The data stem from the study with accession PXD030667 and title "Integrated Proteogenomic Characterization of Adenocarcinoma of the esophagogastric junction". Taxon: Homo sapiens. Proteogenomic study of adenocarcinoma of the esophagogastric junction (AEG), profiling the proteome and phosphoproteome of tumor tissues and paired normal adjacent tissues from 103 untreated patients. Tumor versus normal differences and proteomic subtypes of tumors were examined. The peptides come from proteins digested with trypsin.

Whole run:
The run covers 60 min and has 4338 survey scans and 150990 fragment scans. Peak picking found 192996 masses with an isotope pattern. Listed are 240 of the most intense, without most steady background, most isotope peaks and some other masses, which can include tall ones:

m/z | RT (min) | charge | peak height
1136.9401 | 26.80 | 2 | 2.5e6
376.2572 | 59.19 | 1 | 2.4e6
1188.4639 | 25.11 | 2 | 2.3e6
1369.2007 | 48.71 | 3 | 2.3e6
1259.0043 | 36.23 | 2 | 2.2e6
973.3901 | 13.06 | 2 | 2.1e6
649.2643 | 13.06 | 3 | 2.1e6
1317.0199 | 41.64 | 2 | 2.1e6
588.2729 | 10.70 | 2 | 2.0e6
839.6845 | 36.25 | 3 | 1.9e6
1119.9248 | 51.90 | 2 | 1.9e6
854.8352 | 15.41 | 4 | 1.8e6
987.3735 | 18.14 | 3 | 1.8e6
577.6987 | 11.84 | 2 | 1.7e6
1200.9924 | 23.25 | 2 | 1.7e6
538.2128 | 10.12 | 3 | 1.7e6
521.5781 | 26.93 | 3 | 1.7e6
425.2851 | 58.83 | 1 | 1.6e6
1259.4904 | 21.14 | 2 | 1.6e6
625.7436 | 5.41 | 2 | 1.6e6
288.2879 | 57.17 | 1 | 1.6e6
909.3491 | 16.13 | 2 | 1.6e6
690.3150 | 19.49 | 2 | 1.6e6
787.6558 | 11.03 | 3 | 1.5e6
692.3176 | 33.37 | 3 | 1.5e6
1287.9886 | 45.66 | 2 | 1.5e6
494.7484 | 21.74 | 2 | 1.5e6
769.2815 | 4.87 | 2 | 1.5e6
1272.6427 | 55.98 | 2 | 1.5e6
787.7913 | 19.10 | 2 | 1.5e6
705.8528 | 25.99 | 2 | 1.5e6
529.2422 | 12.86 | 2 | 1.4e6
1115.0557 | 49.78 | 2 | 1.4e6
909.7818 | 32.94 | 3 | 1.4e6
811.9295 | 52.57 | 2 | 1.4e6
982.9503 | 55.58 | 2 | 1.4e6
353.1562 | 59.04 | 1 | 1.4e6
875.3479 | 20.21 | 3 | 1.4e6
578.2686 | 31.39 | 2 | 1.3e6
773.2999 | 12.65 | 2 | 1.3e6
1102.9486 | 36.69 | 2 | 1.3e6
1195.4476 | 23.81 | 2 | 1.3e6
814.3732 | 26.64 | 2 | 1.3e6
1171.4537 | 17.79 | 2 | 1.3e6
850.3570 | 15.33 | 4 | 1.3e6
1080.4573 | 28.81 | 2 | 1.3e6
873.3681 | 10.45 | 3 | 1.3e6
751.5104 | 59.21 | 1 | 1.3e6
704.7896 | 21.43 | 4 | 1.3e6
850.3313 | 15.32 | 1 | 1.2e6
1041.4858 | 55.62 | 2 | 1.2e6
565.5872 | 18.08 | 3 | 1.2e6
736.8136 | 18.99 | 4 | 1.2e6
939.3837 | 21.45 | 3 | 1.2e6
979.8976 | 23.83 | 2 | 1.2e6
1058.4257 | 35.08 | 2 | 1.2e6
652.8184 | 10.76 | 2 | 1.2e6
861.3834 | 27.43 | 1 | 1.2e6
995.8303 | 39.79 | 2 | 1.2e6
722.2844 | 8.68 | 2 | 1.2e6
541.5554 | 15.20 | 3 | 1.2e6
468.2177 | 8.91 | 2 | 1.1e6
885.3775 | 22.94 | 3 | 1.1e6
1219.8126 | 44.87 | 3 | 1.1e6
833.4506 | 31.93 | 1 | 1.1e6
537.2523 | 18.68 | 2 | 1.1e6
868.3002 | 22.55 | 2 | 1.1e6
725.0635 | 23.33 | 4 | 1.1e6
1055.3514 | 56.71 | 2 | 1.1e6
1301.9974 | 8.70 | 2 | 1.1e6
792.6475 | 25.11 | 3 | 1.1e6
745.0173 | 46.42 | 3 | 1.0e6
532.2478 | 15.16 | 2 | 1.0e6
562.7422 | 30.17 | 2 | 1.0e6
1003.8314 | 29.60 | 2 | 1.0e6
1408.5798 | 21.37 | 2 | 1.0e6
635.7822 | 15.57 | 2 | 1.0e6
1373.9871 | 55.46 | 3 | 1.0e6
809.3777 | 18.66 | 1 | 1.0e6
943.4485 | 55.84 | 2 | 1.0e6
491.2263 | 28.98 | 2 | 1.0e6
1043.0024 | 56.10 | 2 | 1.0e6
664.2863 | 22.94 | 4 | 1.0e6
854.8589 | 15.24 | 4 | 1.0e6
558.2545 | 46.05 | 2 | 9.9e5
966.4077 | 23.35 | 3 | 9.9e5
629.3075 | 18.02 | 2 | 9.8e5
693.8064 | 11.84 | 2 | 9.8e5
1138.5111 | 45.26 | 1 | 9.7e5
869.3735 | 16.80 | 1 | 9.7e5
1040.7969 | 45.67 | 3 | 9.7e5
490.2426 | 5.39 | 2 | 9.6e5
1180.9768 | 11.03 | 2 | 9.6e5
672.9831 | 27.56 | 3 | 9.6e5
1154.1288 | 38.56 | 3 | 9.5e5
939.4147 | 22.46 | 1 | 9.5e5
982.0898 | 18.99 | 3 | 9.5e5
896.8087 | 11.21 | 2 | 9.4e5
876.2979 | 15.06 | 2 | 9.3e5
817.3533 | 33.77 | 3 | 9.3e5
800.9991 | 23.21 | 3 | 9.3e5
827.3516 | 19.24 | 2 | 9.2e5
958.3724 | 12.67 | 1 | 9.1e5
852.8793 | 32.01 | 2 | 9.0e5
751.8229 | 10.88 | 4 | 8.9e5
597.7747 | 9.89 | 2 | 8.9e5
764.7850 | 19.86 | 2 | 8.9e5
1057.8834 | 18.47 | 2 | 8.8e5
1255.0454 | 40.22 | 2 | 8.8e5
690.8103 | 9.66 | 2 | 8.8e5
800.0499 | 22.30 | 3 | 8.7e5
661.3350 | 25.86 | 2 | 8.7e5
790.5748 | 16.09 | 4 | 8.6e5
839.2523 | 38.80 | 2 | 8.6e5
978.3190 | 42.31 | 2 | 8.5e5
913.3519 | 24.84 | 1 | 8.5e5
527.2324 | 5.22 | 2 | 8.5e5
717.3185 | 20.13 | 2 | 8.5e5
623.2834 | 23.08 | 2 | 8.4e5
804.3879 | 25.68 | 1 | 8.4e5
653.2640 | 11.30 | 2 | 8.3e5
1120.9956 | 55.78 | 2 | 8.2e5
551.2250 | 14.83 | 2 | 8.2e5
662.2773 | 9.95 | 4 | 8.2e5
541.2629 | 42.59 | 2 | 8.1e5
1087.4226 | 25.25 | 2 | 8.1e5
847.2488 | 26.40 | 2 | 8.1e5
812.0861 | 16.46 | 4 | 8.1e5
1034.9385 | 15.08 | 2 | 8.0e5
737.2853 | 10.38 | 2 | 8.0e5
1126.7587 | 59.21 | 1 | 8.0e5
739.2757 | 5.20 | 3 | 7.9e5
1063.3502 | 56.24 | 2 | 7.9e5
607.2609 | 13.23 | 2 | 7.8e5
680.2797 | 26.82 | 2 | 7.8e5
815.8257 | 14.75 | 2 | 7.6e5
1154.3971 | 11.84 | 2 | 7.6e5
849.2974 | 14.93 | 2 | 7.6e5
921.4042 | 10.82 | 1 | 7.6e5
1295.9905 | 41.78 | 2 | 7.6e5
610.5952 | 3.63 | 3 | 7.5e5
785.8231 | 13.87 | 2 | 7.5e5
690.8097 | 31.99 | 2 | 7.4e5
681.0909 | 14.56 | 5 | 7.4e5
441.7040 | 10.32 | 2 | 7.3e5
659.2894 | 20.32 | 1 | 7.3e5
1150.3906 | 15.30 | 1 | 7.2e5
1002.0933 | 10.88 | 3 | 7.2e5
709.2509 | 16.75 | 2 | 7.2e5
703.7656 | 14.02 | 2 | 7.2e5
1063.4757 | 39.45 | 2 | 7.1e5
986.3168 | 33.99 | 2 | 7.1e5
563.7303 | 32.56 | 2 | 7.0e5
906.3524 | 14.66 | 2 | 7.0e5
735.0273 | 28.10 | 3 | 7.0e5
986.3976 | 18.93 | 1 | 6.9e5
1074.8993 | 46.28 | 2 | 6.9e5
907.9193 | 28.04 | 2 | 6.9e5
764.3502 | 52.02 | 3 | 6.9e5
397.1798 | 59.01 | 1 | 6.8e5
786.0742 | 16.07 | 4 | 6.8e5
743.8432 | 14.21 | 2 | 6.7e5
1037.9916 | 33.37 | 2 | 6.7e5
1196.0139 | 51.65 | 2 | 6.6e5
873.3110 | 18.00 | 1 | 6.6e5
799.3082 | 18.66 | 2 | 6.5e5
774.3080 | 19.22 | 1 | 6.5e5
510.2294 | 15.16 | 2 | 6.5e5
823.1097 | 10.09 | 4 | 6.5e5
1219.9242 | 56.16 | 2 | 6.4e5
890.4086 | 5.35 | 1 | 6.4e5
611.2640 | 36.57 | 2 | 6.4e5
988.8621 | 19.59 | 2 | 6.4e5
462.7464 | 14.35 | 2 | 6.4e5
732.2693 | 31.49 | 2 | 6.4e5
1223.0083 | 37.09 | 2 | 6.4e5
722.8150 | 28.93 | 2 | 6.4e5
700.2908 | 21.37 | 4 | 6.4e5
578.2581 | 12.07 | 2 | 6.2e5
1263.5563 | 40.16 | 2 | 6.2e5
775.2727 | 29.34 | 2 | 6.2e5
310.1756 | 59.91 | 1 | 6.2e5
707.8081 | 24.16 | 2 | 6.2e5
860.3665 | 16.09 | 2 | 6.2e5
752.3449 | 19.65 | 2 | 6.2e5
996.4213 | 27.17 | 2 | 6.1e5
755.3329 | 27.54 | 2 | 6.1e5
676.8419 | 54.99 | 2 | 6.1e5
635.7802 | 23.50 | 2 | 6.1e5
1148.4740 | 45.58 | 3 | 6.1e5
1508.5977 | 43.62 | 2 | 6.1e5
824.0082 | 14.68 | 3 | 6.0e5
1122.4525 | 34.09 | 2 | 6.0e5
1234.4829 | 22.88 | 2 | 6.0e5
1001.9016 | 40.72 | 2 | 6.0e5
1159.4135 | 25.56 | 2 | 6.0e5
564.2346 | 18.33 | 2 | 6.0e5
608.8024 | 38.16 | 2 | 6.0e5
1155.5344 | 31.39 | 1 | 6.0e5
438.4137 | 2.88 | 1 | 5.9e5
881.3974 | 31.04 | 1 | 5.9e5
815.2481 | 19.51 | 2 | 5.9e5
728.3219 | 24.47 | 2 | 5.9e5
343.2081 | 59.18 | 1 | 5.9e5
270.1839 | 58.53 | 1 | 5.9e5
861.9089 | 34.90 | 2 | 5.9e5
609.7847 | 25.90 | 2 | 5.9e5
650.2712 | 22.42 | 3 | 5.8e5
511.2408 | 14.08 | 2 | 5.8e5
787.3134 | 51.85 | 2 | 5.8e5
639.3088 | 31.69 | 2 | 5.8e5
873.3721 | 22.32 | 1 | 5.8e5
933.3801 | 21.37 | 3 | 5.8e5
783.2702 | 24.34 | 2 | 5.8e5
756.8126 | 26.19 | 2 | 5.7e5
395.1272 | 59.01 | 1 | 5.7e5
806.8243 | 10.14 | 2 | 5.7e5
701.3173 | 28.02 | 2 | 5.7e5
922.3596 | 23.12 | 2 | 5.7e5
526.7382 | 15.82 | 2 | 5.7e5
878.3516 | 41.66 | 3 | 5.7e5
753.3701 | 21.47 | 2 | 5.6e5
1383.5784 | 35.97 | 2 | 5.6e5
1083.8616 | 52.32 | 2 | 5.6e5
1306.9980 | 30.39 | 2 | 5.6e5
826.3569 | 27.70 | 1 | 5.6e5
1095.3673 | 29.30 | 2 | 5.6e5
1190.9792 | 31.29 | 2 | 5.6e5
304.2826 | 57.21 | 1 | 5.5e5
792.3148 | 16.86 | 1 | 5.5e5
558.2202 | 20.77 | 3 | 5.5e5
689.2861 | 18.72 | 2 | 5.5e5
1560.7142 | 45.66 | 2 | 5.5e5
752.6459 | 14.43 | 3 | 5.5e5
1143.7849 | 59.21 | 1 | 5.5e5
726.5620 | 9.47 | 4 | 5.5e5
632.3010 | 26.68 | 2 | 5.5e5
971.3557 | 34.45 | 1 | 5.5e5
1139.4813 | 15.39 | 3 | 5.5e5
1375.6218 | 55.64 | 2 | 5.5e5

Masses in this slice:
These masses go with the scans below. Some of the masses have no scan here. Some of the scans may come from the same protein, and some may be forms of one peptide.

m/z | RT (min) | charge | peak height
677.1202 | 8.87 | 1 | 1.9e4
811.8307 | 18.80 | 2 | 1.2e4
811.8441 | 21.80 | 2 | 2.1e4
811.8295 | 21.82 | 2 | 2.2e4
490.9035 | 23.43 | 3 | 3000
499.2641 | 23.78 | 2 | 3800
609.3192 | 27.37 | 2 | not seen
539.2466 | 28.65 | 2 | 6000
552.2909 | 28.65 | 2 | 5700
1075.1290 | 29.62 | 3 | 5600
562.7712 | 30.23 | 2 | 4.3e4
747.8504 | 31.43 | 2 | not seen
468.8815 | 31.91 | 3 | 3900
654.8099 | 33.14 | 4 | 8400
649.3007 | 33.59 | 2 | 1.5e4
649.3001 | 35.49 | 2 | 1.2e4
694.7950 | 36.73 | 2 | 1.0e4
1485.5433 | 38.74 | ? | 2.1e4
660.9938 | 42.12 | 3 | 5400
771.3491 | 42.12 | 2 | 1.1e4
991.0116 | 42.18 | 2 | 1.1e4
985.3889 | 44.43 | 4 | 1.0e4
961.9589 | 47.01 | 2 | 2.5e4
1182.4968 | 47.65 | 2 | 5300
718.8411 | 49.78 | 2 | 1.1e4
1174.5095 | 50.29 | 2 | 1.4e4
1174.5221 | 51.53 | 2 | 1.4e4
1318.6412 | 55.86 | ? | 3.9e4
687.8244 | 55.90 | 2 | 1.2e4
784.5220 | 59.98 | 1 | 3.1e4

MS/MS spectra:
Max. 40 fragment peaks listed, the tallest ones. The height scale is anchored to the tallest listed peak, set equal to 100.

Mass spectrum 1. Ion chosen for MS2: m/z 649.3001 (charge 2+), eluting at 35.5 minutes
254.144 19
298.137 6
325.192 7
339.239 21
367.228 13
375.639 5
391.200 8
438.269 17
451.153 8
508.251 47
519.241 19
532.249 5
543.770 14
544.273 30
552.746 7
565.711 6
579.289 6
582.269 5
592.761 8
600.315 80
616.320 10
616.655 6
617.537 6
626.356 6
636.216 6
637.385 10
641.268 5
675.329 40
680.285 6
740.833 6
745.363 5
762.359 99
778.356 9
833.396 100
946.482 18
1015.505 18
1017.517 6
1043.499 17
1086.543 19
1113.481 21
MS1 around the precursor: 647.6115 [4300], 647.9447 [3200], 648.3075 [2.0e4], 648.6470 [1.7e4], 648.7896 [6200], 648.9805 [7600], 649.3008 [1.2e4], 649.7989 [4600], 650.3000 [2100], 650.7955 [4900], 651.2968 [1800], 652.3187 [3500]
Best candidate: IAS[Phospho]LASGVENEK, high, 99%
Fragment matches: 367.228 (b4-H3PO4) | 438.269 (b5-H3PO4) | 508.251 (y10-H3PO4 2+) | 519.241 (y4) | 543.770 (y11-H3PO4 2+) | 592.761 (y11 2+) | 600.315 (parent-H3PO4 2+) | 675.329 (y6) | 762.359 (y7) | 833.396 (y8) | 946.482 (y9) | 1015.505 (y10-H3PO4) | 1086.543 (y11-H3PO4) | 1113.481 (y10)

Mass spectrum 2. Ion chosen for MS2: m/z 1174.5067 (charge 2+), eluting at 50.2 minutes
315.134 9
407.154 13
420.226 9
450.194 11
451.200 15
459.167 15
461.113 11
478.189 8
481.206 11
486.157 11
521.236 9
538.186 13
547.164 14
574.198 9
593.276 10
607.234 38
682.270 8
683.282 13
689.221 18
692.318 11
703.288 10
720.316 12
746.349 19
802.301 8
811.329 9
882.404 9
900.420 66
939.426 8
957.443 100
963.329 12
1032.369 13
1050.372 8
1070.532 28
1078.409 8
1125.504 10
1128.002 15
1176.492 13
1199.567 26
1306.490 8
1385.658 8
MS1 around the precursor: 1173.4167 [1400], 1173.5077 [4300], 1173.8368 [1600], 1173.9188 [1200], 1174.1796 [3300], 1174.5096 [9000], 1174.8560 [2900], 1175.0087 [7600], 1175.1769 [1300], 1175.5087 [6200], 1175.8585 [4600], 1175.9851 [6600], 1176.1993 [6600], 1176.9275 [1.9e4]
Best candidate: AENYELY[Phospho]SVELGPGPGGDMAAK, high, 98%
Fragment matches: 315.134 (b3) | 407.154 (ENY internal) | 420.226 (y4) | 450.194 (a4) | 478.189 (b4) | 607.234 (b5) | 692.318 (a6) | 703.288 (b6-NH3) | 720.316 (b6) | 746.349 (y8) | 882.404 (y10-H2O) | 900.420 (y10) | 939.426 (y11-H2O) | 957.443 (y11) | 1032.369 (b8-H2O) | 1050.372 (b8) | 1070.532 (y12) | 1125.504 (parent-H3PO4 2+) | 1199.567 (y13) | 1385.658 (y15)

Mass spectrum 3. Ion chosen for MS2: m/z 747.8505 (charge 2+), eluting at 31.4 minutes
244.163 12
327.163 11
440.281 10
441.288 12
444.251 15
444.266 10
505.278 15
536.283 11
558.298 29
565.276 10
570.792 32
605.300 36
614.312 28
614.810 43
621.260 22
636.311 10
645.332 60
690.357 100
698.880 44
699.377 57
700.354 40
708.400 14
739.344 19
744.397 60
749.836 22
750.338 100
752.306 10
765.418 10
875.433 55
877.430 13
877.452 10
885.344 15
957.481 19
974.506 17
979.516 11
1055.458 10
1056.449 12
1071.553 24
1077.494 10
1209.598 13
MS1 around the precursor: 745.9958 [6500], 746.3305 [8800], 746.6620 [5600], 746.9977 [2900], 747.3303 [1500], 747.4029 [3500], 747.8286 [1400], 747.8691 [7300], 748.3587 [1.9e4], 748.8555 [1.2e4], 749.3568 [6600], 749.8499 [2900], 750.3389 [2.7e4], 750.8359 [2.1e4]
Best candidate: AAFKS[Phospho]GQDAVPVPK, fairly high, 90%
Fragment matches: 244.163 (y2) | 440.281 (y4) | 698.880 (parent-H3PO4 2+) | 699.377 (parent-H3PO4 2+ isotope) | 708.400 (y7-NH3) | 739.344 (parent-NH3 2+) | 752.306 (b7-H2O) | 885.344 (b8) | 957.481 (b10-H3PO4) | 979.516 (y10-H3PO4) | 1055.458 (b10) | 1077.494 (y10)

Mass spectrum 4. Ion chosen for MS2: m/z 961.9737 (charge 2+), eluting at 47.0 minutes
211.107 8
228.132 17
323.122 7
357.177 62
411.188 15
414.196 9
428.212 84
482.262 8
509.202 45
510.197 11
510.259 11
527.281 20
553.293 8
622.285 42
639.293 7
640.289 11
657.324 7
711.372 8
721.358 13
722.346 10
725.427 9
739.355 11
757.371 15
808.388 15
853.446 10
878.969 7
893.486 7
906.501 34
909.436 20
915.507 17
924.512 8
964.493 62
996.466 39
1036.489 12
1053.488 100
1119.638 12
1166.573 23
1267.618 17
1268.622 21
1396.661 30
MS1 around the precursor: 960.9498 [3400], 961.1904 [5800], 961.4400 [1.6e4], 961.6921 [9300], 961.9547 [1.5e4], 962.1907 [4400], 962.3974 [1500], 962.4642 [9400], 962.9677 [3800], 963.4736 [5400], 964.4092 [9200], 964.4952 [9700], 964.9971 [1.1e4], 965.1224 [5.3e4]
Best candidate: NLEAVETLGSTSVIC[Carbamidomethyl]SDK, high, 99%
Fragment matches: 211.107 (b2-NH3) | 228.132 (b2) | 357.177 (b3) | 411.188 (b4-NH3) | 428.212 (b4) | 509.202 (y4) | 510.259 (b5-NH3) | 527.281 (b5) | 622.285 (y5) | 639.293 (b6-NH3) | 721.358 (y6) | 739.355 (b7-H2O) | 757.371 (b7) | 808.388 (y7) | 909.436 (y8) | 996.466 (y9) | 1053.488 (y10) | 1166.573 (y11) | 1267.618 (y12) | 1268.622 (y12 isotope) | 1396.661 (y13)

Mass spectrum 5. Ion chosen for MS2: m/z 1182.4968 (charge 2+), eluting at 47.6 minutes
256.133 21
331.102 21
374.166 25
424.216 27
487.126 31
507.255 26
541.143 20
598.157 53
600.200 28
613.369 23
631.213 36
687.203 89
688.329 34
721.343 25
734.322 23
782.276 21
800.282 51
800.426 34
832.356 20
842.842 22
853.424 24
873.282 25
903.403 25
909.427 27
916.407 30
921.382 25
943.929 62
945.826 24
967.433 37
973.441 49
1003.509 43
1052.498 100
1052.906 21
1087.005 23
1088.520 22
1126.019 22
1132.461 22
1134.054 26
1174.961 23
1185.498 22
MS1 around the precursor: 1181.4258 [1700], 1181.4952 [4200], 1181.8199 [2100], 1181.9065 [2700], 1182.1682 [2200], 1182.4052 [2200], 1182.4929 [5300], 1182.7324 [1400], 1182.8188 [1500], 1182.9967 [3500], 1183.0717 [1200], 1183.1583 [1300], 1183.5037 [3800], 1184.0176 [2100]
Best candidate: AENY[Phospho]ELYSVELGPGPGGDM[Oxidation]AAK, low, 60% or something else, low, 40%
Fragment matches: 487.126 (ENY[Phospho] internal) | 541.143 (b4-NH3) | 687.203 (b5) | 782.276 (b6-H2O) | 800.282 (b6) | 916.407 (y10) | 973.441 (y11)

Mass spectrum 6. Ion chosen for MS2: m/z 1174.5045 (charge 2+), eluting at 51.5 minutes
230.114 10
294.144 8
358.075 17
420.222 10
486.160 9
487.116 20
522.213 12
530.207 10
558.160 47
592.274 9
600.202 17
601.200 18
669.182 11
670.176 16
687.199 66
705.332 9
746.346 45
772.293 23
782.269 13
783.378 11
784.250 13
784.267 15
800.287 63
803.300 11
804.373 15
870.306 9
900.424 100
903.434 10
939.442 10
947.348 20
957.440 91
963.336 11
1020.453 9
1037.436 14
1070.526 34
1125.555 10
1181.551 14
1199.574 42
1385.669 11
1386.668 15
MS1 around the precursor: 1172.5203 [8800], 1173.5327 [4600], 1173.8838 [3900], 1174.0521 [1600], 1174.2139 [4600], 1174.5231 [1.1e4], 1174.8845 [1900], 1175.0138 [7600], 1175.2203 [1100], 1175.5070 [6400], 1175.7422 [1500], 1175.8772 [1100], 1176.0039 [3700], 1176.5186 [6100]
The same precursor as scan 2. A modification may sit on another residue here, which would move the fragments between the two sites. The peaks in common include scan 2's y4, y8, y10, y11, y12, y13 and y15.
Best candidate: AENY[Phospho]ELYSVELGPGPGGDMAAK, high, 99%
Fragment matches: 420.222 (y4) | 486.160 (Y[Phospho]EL internal) | 558.160 (b4) | 592.274 (y6) | 600.202 (NY[Phospho]EL internal) | 669.182 (b5-H2O) | 670.176 (b5-NH3) | 687.199 (b5) | 746.346 (y8) | 772.293 (a6) | 782.269 (b6-H2O) | 800.287 (b6) | 900.424 (y10) | 939.442 (y11-H2O) | 957.440 (y11) | 963.336 (b7) | 1070.526 (y12) | 1181.551 (y13-H2O) | 1199.574 (y13) | 1385.669 (y15) | 1386.668 (y15 isotope)

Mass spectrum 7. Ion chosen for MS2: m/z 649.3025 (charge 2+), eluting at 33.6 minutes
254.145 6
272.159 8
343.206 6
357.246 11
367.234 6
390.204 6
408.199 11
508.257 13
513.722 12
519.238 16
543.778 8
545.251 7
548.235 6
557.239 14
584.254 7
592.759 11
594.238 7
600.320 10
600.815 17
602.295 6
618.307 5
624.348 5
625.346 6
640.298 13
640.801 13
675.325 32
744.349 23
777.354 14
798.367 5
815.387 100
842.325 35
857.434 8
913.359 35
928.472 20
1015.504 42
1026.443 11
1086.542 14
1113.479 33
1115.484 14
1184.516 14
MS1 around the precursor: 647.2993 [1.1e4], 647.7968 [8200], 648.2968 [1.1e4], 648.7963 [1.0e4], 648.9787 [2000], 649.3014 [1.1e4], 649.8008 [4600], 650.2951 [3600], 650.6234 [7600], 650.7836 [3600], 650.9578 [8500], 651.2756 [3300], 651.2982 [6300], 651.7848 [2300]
The same precursor as scan 1, but 2 min earlier. A modification may sit on another residue here, which would move the fragments between the two sites. The peaks in common include scan 1's y4, y6, y10 and y11 2+.
Best candidate: IASLAS[Phospho]GVENEK, high, 99%
Fragment matches: 254.145 (b3-H2O) | 272.159 (b3) | 367.234 (b4-H2O) | 408.199 (y8-H3PO4 2+) | 508.257 (y10-H3PO4 2+) | 513.722 (y9 2+) | 519.238 (y4) | 543.778 (y11-H3PO4 2+) | 548.235 (y10-H2O 2+) | 557.239 (y10 2+) | 584.254 (y11-NH3 2+) | 592.759 (y11 2+) | 600.320 (parent-H3PO4 2+) | 618.307 (y5) | 640.298 (parent-H2O 2+) | 640.801 (parent-H2O 2+ isotope) | 675.325 (y6) | 744.349 (y7-H3PO4) | 815.387 (y8-H3PO4) | 842.325 (y7) | 913.359 (y8) | 928.472 (y9-H3PO4) | 1015.504 (y10-H3PO4) | 1026.443 (y9) | 1086.542 (y11-H3PO4) | 1113.479 (y10) | 1184.516 (y11)

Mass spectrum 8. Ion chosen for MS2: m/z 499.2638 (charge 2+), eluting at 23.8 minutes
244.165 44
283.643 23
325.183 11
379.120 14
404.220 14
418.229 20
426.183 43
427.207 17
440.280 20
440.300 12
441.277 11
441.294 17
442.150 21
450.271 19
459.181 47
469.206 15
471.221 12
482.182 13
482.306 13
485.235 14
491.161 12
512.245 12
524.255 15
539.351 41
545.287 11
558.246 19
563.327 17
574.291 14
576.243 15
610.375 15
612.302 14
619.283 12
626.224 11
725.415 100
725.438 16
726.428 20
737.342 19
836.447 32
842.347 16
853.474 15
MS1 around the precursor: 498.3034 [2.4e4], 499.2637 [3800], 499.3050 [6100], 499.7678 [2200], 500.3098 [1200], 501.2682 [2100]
Best candidate: SGQDAVPVPK, high, 99%
Fragment matches: 244.165 (y2) | 418.229 (y8-H2O 2+) | 440.280 (y4) | 442.150 (b5-NH3) | 459.181 (b5) | 539.351 (y5) | 558.246 (b6) | 725.415 (y7) | 737.342 (b8-NH3) | 836.447 (y8-NH3) | 853.474 (y8)

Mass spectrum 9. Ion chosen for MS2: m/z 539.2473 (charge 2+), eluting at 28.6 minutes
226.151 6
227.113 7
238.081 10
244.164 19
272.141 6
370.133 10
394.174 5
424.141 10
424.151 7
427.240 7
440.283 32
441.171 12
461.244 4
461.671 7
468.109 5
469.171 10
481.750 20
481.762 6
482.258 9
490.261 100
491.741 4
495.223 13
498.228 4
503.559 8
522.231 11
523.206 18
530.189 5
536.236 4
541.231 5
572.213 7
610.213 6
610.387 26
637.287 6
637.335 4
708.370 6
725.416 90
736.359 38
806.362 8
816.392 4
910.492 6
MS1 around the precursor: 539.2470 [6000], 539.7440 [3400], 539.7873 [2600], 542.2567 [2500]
Against scan 8, this peptide measures about 79.97 Da heavier. The peaks in common include that scan's y2, y4 and y7.
Best candidate: S[Phospho]GQDAVPVPK, high, 99%
Fragment matches: 226.151 (y2-H2O) | 244.164 (y2) | 370.133 (b4-H3PO4) | 427.240 (y8 2+) | 440.283 (y4) | 441.171 (b5-H3PO4) | 468.109 (b4) | 490.261 (parent-H3PO4 2+) | 610.387 (y6) | 637.287 (b7-H3PO4) | 725.416 (y7) | 736.359 (b8-H3PO4) | 910.492 (y9)

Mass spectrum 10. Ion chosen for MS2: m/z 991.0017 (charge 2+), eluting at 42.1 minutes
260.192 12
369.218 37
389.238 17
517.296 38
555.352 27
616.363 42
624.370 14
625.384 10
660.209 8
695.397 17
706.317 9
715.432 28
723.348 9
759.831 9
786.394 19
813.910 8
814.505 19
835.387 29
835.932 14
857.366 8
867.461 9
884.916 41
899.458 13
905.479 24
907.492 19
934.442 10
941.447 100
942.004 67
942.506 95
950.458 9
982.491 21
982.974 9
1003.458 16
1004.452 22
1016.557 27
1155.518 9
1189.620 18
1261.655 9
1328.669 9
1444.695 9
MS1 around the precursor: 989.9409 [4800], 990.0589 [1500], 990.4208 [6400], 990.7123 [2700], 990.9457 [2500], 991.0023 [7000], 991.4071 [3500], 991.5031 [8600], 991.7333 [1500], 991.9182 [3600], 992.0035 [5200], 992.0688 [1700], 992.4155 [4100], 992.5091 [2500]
Best candidate: IVVKDS[Phospho]AGDSDVVVQELK, high, 99%
Fragment matches: 260.192 (y2) | 389.238 (y3) | 517.296 (y4) | 555.352 (b5) | 616.363 (y5) | 624.370 (b6-H3PO4) | 695.397 (b7-H3PO4) | 715.432 (y6) | 786.394 (y15-H3PO4 2+) | 814.505 (y7) | 835.387 (y15 2+) | 835.932 (y16-H3PO4 2+) | 867.461 (b9-H3PO4) | 884.916 (y16 2+) | 934.442 (y17 2+) | 942.004 (parent-H3PO4 2+) | 942.506 (parent-H3PO4 2+ isotope) | 982.491 (parent-NH3 2+) | 1016.557 (y9) | 1328.669 (y13-H3PO4)

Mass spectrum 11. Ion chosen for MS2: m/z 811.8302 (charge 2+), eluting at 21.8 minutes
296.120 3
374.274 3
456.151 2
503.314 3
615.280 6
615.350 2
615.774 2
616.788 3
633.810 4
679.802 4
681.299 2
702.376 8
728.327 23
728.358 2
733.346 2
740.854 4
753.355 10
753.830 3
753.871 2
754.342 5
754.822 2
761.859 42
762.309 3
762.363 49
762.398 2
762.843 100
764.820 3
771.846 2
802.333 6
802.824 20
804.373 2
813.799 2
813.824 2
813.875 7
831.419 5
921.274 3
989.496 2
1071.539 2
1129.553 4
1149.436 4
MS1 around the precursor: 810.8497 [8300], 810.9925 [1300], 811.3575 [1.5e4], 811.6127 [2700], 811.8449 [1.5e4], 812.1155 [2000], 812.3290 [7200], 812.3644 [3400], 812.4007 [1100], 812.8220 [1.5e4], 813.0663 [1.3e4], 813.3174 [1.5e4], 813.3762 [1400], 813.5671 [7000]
Best candidate: S[Phospho]PEC[Carbamidomethyl]THESPLETR, high, 99%
Fragment matches: 296.120 (b3-H3PO4) | 456.151 (b4-H3PO4) | 615.280 (y10 2+) | 615.350 (y5) | 679.802 (y11 2+) | 702.376 (y6) | 728.327 (y12 2+) | 762.843 (parent-H3PO4 2+) | 802.824 (parent-H2O 2+) | 831.419 (y7) | 921.274 (b7)

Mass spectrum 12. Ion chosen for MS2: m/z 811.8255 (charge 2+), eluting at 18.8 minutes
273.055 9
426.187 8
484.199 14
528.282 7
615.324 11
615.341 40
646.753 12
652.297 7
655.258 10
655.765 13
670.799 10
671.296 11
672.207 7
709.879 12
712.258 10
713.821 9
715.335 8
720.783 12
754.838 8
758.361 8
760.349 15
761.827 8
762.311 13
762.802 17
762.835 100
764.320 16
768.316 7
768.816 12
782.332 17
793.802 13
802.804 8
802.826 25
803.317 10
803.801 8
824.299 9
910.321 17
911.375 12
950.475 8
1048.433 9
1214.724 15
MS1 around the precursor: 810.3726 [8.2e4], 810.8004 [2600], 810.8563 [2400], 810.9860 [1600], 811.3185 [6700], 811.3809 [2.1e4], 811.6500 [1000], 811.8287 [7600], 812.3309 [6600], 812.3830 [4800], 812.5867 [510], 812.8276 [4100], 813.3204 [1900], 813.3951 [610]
Best candidate: SPEC[Carbamidomethyl]THES[Phospho]PLETR, high, 99%
Fragment matches: 615.341 (y5) | 646.753 (y10-NH3 2+) | 655.258 (y10 2+) | 655.765 (y10 2+ isotope) | 670.799 (y11-H3PO4 2+) | 671.296 (y11-H3PO4 2+ isotope) | 712.258 (b6) | 762.835 (parent-H3PO4 2+) | 764.320 (y6-H2O) | 768.316 (y12 2+) | 768.816 (y12 2+ isotope) | 782.332 (y6) | 802.826 (parent-H2O 2+) | 803.317 (parent-NH3 2+) | 910.321 (b8-H3PO4) | 911.375 (y7) | 950.475 (y8-H3PO4) | 1048.433 (y8)

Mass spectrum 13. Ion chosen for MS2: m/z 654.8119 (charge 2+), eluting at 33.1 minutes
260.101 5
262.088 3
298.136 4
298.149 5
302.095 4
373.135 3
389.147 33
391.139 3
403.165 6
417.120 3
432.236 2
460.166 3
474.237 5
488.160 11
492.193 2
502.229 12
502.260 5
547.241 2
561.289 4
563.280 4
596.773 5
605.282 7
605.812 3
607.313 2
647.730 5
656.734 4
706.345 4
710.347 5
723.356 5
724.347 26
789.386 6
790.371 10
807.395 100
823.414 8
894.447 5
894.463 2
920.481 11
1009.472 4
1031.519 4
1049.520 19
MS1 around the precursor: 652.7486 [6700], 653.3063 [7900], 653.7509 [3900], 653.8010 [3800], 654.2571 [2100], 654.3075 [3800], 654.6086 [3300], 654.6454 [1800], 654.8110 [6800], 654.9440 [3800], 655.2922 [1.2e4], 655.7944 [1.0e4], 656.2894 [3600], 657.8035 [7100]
Best candidate: VC[Carbamidomethyl]EIPFNSTNK, high, 99%
Fragment matches: 389.147 (b3) | 403.165 (C[Carbamidomethyl]EI internal) | 474.237 (a4) | 502.229 (b4) | 563.280 (y5) | 596.773 (y10-NH3 2+) | 605.282 (y10 2+) | 710.347 (y6) | 789.386 (y7-H2O) | 790.371 (y7-NH3) | 807.395 (y7) | 920.481 (y8) | 1031.519 (y9-H2O) | 1049.520 (y9)
Likely also present: DADDAVYELDGK, charge 2, m/z 655.79; its peaks: 302.095 (b3) | 488.160 (b5) | 561.289 (y5) | 724.347 (y6) | 823.414 (y7) | 894.447 (y8) | 1009.472 (y9)

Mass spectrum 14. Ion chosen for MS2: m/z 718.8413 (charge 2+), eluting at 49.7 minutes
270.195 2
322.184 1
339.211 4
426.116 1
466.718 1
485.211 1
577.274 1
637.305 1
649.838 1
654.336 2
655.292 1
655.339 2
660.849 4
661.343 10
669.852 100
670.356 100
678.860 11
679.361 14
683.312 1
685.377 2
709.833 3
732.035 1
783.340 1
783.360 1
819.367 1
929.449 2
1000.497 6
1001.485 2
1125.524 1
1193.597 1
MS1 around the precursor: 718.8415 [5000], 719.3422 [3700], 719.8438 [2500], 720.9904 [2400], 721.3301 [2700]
Best candidate: RLS[Phospho]AFQQGFFR, high, 99%
Fragment matches: 270.195 (b2) | 322.184 (y2) | 339.211 (b3-H3PO4) | 637.305 (y5-NH3) | 654.336 (y5) | 655.292 (b5) | 669.852 (parent-H3PO4 2+) | 670.356 (parent-H3PO4 2+ isotope) | 685.377 (b6-H3PO4) | 709.833 (parent-H2O 2+) | 783.360 (b6) | 929.449 (y7) | 1000.497 (y8)

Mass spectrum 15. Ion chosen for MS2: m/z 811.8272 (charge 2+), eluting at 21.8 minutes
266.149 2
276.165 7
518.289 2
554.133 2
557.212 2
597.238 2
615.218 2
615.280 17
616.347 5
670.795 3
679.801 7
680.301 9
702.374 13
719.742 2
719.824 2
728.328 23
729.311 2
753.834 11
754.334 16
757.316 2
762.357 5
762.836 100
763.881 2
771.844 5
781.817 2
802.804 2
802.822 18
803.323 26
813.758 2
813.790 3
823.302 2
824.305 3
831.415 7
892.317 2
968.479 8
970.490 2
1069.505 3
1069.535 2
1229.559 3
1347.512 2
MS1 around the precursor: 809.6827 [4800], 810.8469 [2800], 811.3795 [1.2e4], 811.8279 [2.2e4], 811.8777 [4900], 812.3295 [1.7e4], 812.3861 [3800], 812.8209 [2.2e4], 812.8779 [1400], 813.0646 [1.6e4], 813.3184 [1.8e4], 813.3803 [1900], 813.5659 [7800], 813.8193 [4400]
Same precursor as scan 11 and at about the same time. Recurring here: that scan's y6, y7, y10 2+, y11 2+ and y12 2+.
Best candidate: S[Phospho]PEC[Carbamidomethyl]THESPLETR, high, 99%
Fragment matches: 276.165 (y2) | 518.289 (y4) | 554.133 (b4) | 557.212 (b5-H3PO4) | 615.280 (y10 2+) | 670.795 (y11-H2O 2+) | 679.801 (y11 2+) | 680.301 (y11 2+ isotope) | 702.374 (y6) | 719.824 (y12-NH3 2+) | 728.328 (y12 2+) | 762.836 (parent-H3PO4 2+) | 802.822 (parent-H2O 2+) | 803.323 (parent-NH3 2+) | 823.302 (b7-H3PO4) | 824.305 (b7-H3PO4 isotope) | 831.415 (y7) | 968.479 (y8) | 1069.535 (y9) | 1229.559 (y10) | 1347.512 (b11)

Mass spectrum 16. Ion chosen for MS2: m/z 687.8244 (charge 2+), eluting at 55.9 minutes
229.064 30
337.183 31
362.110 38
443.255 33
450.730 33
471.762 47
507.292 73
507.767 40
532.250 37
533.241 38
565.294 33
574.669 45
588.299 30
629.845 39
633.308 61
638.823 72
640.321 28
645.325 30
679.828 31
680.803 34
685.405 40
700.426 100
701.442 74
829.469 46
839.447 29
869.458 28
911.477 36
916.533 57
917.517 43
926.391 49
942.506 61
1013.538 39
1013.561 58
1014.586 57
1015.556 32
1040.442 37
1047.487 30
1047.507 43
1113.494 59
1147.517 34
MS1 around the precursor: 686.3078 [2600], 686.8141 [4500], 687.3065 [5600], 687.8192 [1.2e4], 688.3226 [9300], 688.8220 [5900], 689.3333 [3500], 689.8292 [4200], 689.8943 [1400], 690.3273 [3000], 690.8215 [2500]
Best candidate: DMDPSELVEALR, fairly high, 90%
Fragment matches: 229.064 (b2-H2O) | 507.292 (y9 2+) | 700.426 (y6) | 829.469 (y7) | 1013.561 (y9)

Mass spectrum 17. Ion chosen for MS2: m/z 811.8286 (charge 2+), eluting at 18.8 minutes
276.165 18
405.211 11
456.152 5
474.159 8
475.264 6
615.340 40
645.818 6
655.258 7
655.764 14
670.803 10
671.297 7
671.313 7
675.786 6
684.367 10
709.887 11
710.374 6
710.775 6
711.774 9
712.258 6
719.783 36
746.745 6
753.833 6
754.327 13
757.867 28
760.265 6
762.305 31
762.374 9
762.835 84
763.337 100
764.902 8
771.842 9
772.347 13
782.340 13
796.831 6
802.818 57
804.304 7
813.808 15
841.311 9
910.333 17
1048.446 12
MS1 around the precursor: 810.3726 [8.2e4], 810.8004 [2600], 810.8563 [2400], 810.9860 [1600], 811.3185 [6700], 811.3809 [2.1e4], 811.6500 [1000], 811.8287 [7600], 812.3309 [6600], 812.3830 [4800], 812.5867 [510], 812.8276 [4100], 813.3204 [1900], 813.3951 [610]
Same precursor as scan 12 and at about the same time. Recurring here: scan 12's b6, y5, y6, y8 and y10 2+.
Best candidate: SPEC[Carbamidomethyl]THES[Phospho]PLETR, high, 99%
Fragment matches: 276.165 (y2) | 405.211 (y3) | 456.152 (b4-H2O) | 474.159 (b4) | 615.340 (y5) | 655.258 (y10 2+) | 670.803 (y11-H3PO4 2+) | 675.786 (b12-H3PO4 2+) | 684.367 (y6-H3PO4) | 710.775 (y11-H2O 2+) | 712.258 (b6) | 719.783 (y11 2+) | 762.835 (parent-H3PO4 2+) | 763.337 (parent-H3PO4 2+ isotope) | 782.340 (y6) | 802.818 (parent-H2O 2+) | 841.311 (b7) | 910.333 (b8-H3PO4) | 1048.446 (y8)

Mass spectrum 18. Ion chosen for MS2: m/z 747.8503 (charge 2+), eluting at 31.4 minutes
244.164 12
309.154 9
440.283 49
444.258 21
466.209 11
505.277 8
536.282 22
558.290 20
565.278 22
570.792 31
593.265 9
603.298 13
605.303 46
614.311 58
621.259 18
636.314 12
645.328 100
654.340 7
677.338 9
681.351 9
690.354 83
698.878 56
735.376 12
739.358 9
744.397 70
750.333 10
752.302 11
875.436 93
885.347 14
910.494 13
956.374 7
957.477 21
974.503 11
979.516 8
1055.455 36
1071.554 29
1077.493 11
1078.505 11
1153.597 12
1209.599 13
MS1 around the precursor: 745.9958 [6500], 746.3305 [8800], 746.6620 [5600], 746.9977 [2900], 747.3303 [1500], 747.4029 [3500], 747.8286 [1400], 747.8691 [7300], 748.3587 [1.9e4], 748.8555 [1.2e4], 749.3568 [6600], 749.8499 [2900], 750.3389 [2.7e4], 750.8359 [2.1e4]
Same precursor as scan 3 and at about the same time. Recurring here: that scan's b8, b10, y2, y4 and y10.
Best candidate: AAFKS[Phospho]GQDAVPVPK, fairly high, 90%
Fragment matches: 244.164 (y2) | 440.283 (y4) | 603.298 (y11 2+) | 698.878 (parent-H3PO4 2+) | 739.358 (parent-NH3 2+) | 752.302 (b7-H2O) | 885.347 (b8) | 910.494 (y9) | 956.374 (b9) | 957.477 (b10-H3PO4) | 979.516 (y10-H3PO4) | 1055.455 (b10) | 1077.493 (y10) | 1078.505 (y10 isotope) | 1153.597 (b12-H3PO4)

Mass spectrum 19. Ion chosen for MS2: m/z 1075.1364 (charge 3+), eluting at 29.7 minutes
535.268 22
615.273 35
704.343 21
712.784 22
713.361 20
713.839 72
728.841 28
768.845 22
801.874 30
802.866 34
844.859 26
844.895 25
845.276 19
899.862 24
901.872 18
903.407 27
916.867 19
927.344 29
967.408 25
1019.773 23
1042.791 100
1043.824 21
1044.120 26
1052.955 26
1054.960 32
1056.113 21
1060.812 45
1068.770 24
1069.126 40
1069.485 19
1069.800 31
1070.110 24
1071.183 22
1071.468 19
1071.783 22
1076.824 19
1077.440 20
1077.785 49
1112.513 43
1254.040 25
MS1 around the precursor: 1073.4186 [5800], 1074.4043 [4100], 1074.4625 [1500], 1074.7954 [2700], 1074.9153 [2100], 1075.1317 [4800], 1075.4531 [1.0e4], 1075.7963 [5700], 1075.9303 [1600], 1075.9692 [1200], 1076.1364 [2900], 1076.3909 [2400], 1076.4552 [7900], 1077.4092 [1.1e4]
Best candidate: VDNSSLTGESEPQTRSPEC[Carbamidomethyl]THES[Phospho]PLETR, low, 45% or VDNSSLTGESEPQTRS[Phospho]PEC[Carbamidomethyl]THESPLETR, very low, 5% or something else, low, 50%
The fragments leave the site open.
Fragment matches, assuming the first: 844.895 (b16 2+) | 903.407 (b9) | 1052.955 (y17 2+) | 1069.126 (parent-H2O 3+) | 1254.040 (y21 2+)

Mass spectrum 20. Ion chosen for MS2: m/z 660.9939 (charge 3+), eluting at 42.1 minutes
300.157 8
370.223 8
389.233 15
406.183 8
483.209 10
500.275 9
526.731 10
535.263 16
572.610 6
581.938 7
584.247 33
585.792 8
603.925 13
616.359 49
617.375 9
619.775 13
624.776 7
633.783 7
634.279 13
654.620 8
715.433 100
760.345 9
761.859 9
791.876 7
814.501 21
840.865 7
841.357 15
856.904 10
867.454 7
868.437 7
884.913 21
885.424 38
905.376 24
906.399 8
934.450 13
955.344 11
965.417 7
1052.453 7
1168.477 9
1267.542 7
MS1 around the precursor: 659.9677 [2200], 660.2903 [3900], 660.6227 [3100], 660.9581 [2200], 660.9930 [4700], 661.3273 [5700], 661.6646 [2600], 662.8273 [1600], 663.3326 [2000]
The same neutral mass as scan 10, in a different charge state and at about the same time. Shared peaks include scan 10's y3, y5, y6, y7, y16 2+ and y17 2+.
Best candidate: IVVKDS[Phospho]AGDSDVVVQELK, fairly high, 85% or something else, very low, 15%
Fragment matches: 389.233 (y3) | 483.209 (b9 2+) | 500.275 (y4-NH3) | 526.731 (b10 2+) | 535.263 (b11-H3PO4 2+) | 584.247 (b11 2+) | 585.792 (y11-H2O 2+) | 616.359 (y5) | 624.776 (b12-H2O 2+) | 633.783 (b12 2+) | 715.433 (y6) | 814.501 (y7) | 867.454 (b9-H3PO4) | 884.913 (y16 2+) | 934.450 (y17 2+) | 965.417 (b9) | 1052.453 (b10)

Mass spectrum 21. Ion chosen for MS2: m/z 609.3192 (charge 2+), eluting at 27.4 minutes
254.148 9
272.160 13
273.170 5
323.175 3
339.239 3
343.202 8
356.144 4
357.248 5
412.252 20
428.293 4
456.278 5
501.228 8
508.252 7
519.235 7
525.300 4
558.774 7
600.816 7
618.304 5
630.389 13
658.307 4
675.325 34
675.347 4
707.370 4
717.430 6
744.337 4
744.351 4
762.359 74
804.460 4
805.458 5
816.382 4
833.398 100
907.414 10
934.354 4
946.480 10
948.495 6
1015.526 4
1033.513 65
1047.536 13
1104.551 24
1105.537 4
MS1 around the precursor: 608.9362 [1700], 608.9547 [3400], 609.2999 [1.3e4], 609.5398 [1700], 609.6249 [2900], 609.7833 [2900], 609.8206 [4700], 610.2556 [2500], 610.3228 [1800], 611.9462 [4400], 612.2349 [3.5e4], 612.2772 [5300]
Relative to scan 1, this peptide measures about 79.96 Da lighter. Recurring here: scan 1's y4, y6, y7, y8 and y9. Shifted by that mass: scan 1's y10 to 1033.513.
Best candidate: IASLASGVENEK, high, 99%
Fragment matches: 254.148 (b3-H2O) | 272.160 (b3) | 456.278 (b5) | 501.228 (y4-H2O) | 508.252 (y10-H2O 2+) | 519.235 (y4) | 525.300 (b6-H2O) | 618.304 (y5) | 658.307 (y6-NH3) | 675.325 (y6) | 744.351 (y7-H2O) | 762.359 (y7) | 833.398 (y8) | 946.480 (y9) | 1033.513 (y10) | 1104.551 (y11)

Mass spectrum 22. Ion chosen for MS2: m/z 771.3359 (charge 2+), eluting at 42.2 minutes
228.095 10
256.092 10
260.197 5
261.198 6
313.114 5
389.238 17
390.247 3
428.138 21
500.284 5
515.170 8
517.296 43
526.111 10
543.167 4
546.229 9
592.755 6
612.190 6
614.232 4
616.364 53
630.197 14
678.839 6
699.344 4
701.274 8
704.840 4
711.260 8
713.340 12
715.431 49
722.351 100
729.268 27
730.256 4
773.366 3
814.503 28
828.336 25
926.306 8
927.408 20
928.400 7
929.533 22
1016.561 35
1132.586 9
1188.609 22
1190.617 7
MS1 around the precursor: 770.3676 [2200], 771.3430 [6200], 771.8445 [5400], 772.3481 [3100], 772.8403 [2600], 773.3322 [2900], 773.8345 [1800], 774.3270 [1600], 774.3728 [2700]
Relative to scan 20, the neutral mass is about 439.30 Da lighter. Shared peaks include that scan's y3, y5, y6 and y7. Moved by the same mass: scan 20's b9 to 526.111 (b5 here).
Best candidate: DS[Phospho]AGDSDVVVQELK, high, 99%
Fragment matches: 256.092 (b3-H3PO4) | 260.197 (y2) | 313.114 (b4-H3PO4) | 389.238 (y3) | 428.138 (b5-H3PO4) | 515.170 (b6-H3PO4) | 517.296 (y4) | 526.111 (b5) | 616.364 (y5) | 630.197 (b7-H3PO4) | 715.431 (y6) | 722.351 (parent-H3PO4 2+) | 729.268 (b8-H3PO4) | 814.503 (y7) | 828.336 (b9-H3PO4) | 926.306 (b9) | 927.408 (b10-H3PO4) | 929.533 (y8) | 1016.561 (y9) | 1188.609 (y11)

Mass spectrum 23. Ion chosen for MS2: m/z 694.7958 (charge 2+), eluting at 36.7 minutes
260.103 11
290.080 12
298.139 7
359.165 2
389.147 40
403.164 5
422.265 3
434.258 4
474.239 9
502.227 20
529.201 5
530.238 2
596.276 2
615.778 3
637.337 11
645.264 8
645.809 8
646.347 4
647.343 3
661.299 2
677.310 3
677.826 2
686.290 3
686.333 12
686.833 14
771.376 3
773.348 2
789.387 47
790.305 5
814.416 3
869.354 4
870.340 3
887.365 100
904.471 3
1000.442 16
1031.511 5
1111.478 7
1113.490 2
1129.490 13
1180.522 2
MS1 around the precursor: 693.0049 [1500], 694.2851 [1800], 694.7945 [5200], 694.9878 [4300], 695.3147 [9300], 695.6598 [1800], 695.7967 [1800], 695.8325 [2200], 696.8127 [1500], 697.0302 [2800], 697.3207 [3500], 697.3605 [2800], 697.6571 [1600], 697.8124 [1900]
Against scan 13, this peptide measures about 79.97 Da heavier. Recurring here: that scan's b3 and b4. Moved by the same mass, divided by the ion's charge: that scan's y6 to 790.305, y7 to 887.365, y8 to 1000.442, y9 to 1129.490, y10 2+ to 645.264.
Best candidate: VC[Carbamidomethyl]EIPFNS[Phospho]TNK, medium, 70% or VC[Carbamidomethyl]EIPFNST[Phospho]NK, very low, 30%
The fragments leave the site open.
Fragment matches, assuming the first: 260.103 (b2) | 290.080 (C[Carbamidomethyl]E internal) | 389.147 (b3) | 403.164 (C[Carbamidomethyl]EI internal) | 474.239 (a4) | 502.227 (b4) | 529.201 (y4) | 596.276 (y10-H3PO4 2+) | 645.264 (y10 2+) | 645.809 (parent-H3PO4 2+) | 686.290 (parent-NH3 2+) | 789.387 (y7-H3PO4) | 790.305 (y6) | 869.354 (y7-H2O) | 870.340 (y7-NH3) | 887.365 (y7) | 1000.442 (y8) | 1031.511 (y9-H3PO4) | 1111.478 (y9-H2O) | 1129.490 (y9)

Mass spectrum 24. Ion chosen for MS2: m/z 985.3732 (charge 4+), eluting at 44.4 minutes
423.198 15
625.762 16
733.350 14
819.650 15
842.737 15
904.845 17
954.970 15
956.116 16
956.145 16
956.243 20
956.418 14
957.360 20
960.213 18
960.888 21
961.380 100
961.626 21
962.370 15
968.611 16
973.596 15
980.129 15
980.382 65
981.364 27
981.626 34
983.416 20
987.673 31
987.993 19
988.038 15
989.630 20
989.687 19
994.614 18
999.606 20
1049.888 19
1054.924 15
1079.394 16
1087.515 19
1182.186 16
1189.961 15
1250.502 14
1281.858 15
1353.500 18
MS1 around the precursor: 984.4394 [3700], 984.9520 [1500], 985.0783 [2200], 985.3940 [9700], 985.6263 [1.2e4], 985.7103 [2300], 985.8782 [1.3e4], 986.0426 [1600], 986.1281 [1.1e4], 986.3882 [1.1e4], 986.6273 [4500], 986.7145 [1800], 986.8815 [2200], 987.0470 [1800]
Best candidate: none found

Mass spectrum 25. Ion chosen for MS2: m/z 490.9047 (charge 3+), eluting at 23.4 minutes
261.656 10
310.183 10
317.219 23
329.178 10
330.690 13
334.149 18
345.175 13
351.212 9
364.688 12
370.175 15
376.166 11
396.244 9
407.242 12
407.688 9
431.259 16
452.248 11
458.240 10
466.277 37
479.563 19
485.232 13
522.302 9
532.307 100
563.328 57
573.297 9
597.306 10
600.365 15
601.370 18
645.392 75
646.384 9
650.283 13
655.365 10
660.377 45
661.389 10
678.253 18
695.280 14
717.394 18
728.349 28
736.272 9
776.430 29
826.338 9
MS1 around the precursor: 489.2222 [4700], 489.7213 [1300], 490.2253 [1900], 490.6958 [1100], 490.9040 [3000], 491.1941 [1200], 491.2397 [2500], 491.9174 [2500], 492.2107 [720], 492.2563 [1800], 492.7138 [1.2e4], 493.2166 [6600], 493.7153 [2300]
Best candidate: RKS[Phospho]NEMITNLGK, fairly high, 90%
Fragment matches: 317.219 (y3) | 431.259 (y4) | 485.232 (parent-NH3 3+) | 532.307 (y5) | 597.306 (b5-H3PO4) | 645.392 (y6) | 678.253 (b5-NH3) | 695.280 (b5) | 728.349 (b6-H3PO4) | 776.430 (y7)

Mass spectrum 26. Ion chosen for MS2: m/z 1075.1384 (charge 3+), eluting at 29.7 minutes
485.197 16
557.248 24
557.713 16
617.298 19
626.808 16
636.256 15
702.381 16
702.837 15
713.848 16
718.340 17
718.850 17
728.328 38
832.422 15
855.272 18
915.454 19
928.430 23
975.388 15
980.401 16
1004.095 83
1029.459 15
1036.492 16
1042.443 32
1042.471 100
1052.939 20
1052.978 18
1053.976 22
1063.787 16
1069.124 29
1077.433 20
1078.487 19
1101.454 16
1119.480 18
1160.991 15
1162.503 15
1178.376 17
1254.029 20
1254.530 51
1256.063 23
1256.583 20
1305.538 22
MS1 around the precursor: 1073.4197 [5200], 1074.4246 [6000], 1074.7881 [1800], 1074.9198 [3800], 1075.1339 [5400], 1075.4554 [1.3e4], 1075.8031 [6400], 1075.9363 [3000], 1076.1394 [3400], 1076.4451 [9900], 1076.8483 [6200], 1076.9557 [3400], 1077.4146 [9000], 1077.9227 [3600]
Best candidate: VDNSSLTGESEPQTRS[Phospho]PEC[Carbamidomethyl]THESPLETR, low, 40% or VDNSSLTGESEPQTRSPEC[Carbamidomethyl]T[Phospho]HESPLETR, very low, 5% or VDNSSLTGESEPQTRSPEC[Carbamidomethyl]THES[Phospho]PLETR, very low, 5% or something else, low, 50%
The fragments leave the site open.
Fragment matches, assuming the first: 485.197 (b5-H2O) | 702.381 (y6) | 728.328 (y12 2+) | 1042.471 (parent-H3PO4 3+) | 1052.978 (y17 2+) | 1069.124 (parent-H2O 3+) | 1101.454 (b11-H2O) | 1119.480 (b11) | 1160.991 (y19 2+) | 1254.029 (y21 2+) | 1254.530 (y21 2+ isotope) | 1256.063 (b23-H3PO4 2+)

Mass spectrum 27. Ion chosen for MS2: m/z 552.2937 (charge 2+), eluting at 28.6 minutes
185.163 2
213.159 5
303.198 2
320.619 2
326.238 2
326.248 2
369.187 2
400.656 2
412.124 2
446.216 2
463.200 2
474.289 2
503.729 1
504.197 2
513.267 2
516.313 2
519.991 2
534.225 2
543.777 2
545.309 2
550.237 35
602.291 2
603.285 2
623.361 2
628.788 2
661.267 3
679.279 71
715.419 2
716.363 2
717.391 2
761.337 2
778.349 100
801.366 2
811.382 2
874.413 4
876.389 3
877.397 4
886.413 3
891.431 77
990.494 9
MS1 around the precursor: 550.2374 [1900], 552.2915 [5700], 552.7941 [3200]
Best candidate: LVIVESC[Carbamidomethyl]QR, high, 98%
Fragment matches: 185.163 (a2) | 213.159 (b2) | 326.248 (b3) | 446.216 (y7 2+) | 463.200 (y3) | 543.777 (parent-NH3 2+) | 550.237 (y4) | 661.267 (y5-H2O) | 679.279 (y5) | 778.349 (y6) | 874.413 (y7-NH3) | 891.431 (y7) | 990.494 (y8)

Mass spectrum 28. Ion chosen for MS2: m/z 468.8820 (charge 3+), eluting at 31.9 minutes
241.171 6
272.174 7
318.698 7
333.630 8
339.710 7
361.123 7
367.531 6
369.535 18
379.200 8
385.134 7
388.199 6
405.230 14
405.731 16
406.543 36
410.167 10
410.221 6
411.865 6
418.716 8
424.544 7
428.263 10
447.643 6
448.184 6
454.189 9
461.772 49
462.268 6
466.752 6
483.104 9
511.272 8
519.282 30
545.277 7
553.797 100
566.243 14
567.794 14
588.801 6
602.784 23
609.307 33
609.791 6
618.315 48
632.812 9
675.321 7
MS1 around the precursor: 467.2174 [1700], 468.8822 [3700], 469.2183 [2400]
Best candidate: AES[Phospho]DIMHLRPR, high, 99%
Fragment matches: 272.174 (y2) | 339.710 (y5 2+) | 385.134 (b4-H3PO4) | 405.230 (y6 2+) | 461.772 (y7 2+) | 519.282 (y8 2+) | 553.797 (y9-H3PO4 2+) | 602.784 (y9 2+) | 618.315 (y10-H3PO4 2+)

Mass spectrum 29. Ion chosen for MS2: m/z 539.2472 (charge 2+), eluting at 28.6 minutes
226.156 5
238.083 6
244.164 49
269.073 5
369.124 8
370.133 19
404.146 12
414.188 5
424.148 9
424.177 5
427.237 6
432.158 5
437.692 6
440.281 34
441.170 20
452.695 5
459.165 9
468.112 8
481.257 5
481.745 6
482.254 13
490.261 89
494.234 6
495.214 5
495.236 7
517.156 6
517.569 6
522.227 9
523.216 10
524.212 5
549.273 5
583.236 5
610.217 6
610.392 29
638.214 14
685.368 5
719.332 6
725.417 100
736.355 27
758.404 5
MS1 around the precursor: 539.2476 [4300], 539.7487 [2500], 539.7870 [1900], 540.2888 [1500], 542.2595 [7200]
The same precursor as scan 9 and at about the same time. The peaks in common include scan 9's b4, y2, y4, y6, y7 and y8 2+.
Best candidate: S[Phospho]GQDAVPVPK, high, 99%
Fragment matches: 226.156 (y2-H2O) | 244.164 (y2) | 370.133 (b4-H3PO4) | 427.237 (y8 2+) | 440.281 (y4) | 441.170 (b5-H3PO4) | 468.112 (b4) | 490.261 (parent-H3PO4 2+) | 610.217 (a6) | 610.392 (y6) | 638.214 (b6) | 725.417 (y7) | 736.355 (b8-H3PO4)

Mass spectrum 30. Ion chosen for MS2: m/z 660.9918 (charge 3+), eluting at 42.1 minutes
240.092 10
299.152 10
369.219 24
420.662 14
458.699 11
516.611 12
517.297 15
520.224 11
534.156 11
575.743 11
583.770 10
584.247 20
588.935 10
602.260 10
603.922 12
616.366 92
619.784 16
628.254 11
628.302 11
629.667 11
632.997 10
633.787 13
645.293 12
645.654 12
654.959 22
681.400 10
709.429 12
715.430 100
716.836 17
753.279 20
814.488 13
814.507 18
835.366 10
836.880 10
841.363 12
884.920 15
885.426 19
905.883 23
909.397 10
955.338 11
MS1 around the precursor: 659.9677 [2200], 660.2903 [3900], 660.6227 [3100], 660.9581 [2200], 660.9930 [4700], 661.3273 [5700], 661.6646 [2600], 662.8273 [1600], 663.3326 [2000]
The same precursor as scan 20 and at about the same time. The peaks in common include that scan's b11 2+, b12 2+, y5, y6, y7 and y16 2+.
Best candidate: IVVKDS[Phospho]AGDSDVVVQELK, low, 55% or IVVKDSAGDS[Phospho]DVVVQELK, very low, 35% or something else, very low, 10%
The fragments leave the site open.
Fragment matches, assuming the first: 517.297 (y4) | 575.743 (b11-NH3 2+) | 584.247 (b11 2+) | 616.366 (y5) | 633.787 (b12 2+) | 715.430 (y6) | 814.507 (y7) | 884.920 (y16 2+) | 885.426 (y16 2+ isotope)

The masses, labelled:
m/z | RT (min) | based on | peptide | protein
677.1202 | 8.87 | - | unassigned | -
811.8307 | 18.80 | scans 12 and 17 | SPEC[Carbamidomethyl]THES[Phospho]PLETR | ATP4A
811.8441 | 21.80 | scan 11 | S[Phospho]PEC[Carbamidomethyl]THESPLETR | ATP4A
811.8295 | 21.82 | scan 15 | S[Phospho]PEC[Carbamidomethyl]THESPLETR | ATP4A
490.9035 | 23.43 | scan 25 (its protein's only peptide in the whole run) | RKS[Phospho]NEMITNLGK | TRMT1L (rests on one peptide)
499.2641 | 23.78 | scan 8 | SGQDAVPVPK | ATP4A
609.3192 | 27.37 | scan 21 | IASLASGVENEK | ATP4A
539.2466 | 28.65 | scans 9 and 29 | S[Phospho]GQDAVPVPK | ATP4A
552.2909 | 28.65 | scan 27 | LVIVESC[Carbamidomethyl]QR | ATP4A
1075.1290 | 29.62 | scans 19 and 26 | VDNSSLTGESEPQTRSPEC[Carbamidomethyl]THES[Phospho]PLETR (only a guess) | ATP4A, if the peptide is right
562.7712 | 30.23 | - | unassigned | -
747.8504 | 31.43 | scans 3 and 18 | AAFKS[Phospho]GQDAVPVPK | ATP4A
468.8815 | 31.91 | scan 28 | AES[Phospho]DIMHLRPR | ATP4A
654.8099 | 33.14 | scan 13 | VC[Carbamidomethyl]EIPFNSTNK | ATP4A
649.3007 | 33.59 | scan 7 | IASLAS[Phospho]GVENEK | ATP4A
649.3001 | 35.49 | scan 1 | IAS[Phospho]LASGVENEK | ATP4A
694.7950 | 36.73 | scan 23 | VC[Carbamidomethyl]EIPFNS[Phospho]TNK (site uncertain) | ATP4A
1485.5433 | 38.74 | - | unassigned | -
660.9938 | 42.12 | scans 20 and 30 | IVVKDS[Phospho]AGDSDVVVQELK | ACSS1
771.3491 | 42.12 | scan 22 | DS[Phospho]AGDSDVVVQELK | ACSS1
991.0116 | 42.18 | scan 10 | IVVKDS[Phospho]AGDSDVVVQELK | ACSS1
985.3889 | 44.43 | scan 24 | unassigned | -
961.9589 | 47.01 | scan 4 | NLEAVETLGSTSVIC[Carbamidomethyl]SDK | ATP4A
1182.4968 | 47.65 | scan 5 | AENY[Phospho]ELYSVELGPGPGGDM[Oxidation]AAK (uncertain) | ATP4A, if the peptide is right
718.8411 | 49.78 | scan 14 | RLS[Phospho]AFQQGFFR | ATP4A
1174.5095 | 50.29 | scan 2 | AENYELY[Phospho]SVELGPGPGGDMAAK | ATP4A
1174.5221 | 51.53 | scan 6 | AENY[Phospho]ELYSVELGPGPGGDMAAK | ATP4A
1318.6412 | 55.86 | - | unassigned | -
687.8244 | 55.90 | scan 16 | DMDPSELVEALR | ATP4A
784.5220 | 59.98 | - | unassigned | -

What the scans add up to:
- Scans 1, 2, 3, 4, 6, 7, 8, 9, 11, 12, 13, 14, 15, 16, 17, 18, 21, 23, 27, 28 and 29: 11 peptides of Potassium-transporting ATPase alpha chain 1 (ATP4A, P20648). These scans cover residues 4-25, 239-251, 281-292, 371-388, 442-455, 488-498, 683-694, 710-718, 838-848 and 952-962 of its 1035 residues. Scans 5, 19 and 26 may belong here too.
- Scans 10, 20, 22 and 30: 2 peptides of Acetyl-coenzyme A synthetase 2-like, mitochondrial (ACSS1, Q9NUB1). These scans cover residues 596-613 of its 689 residues.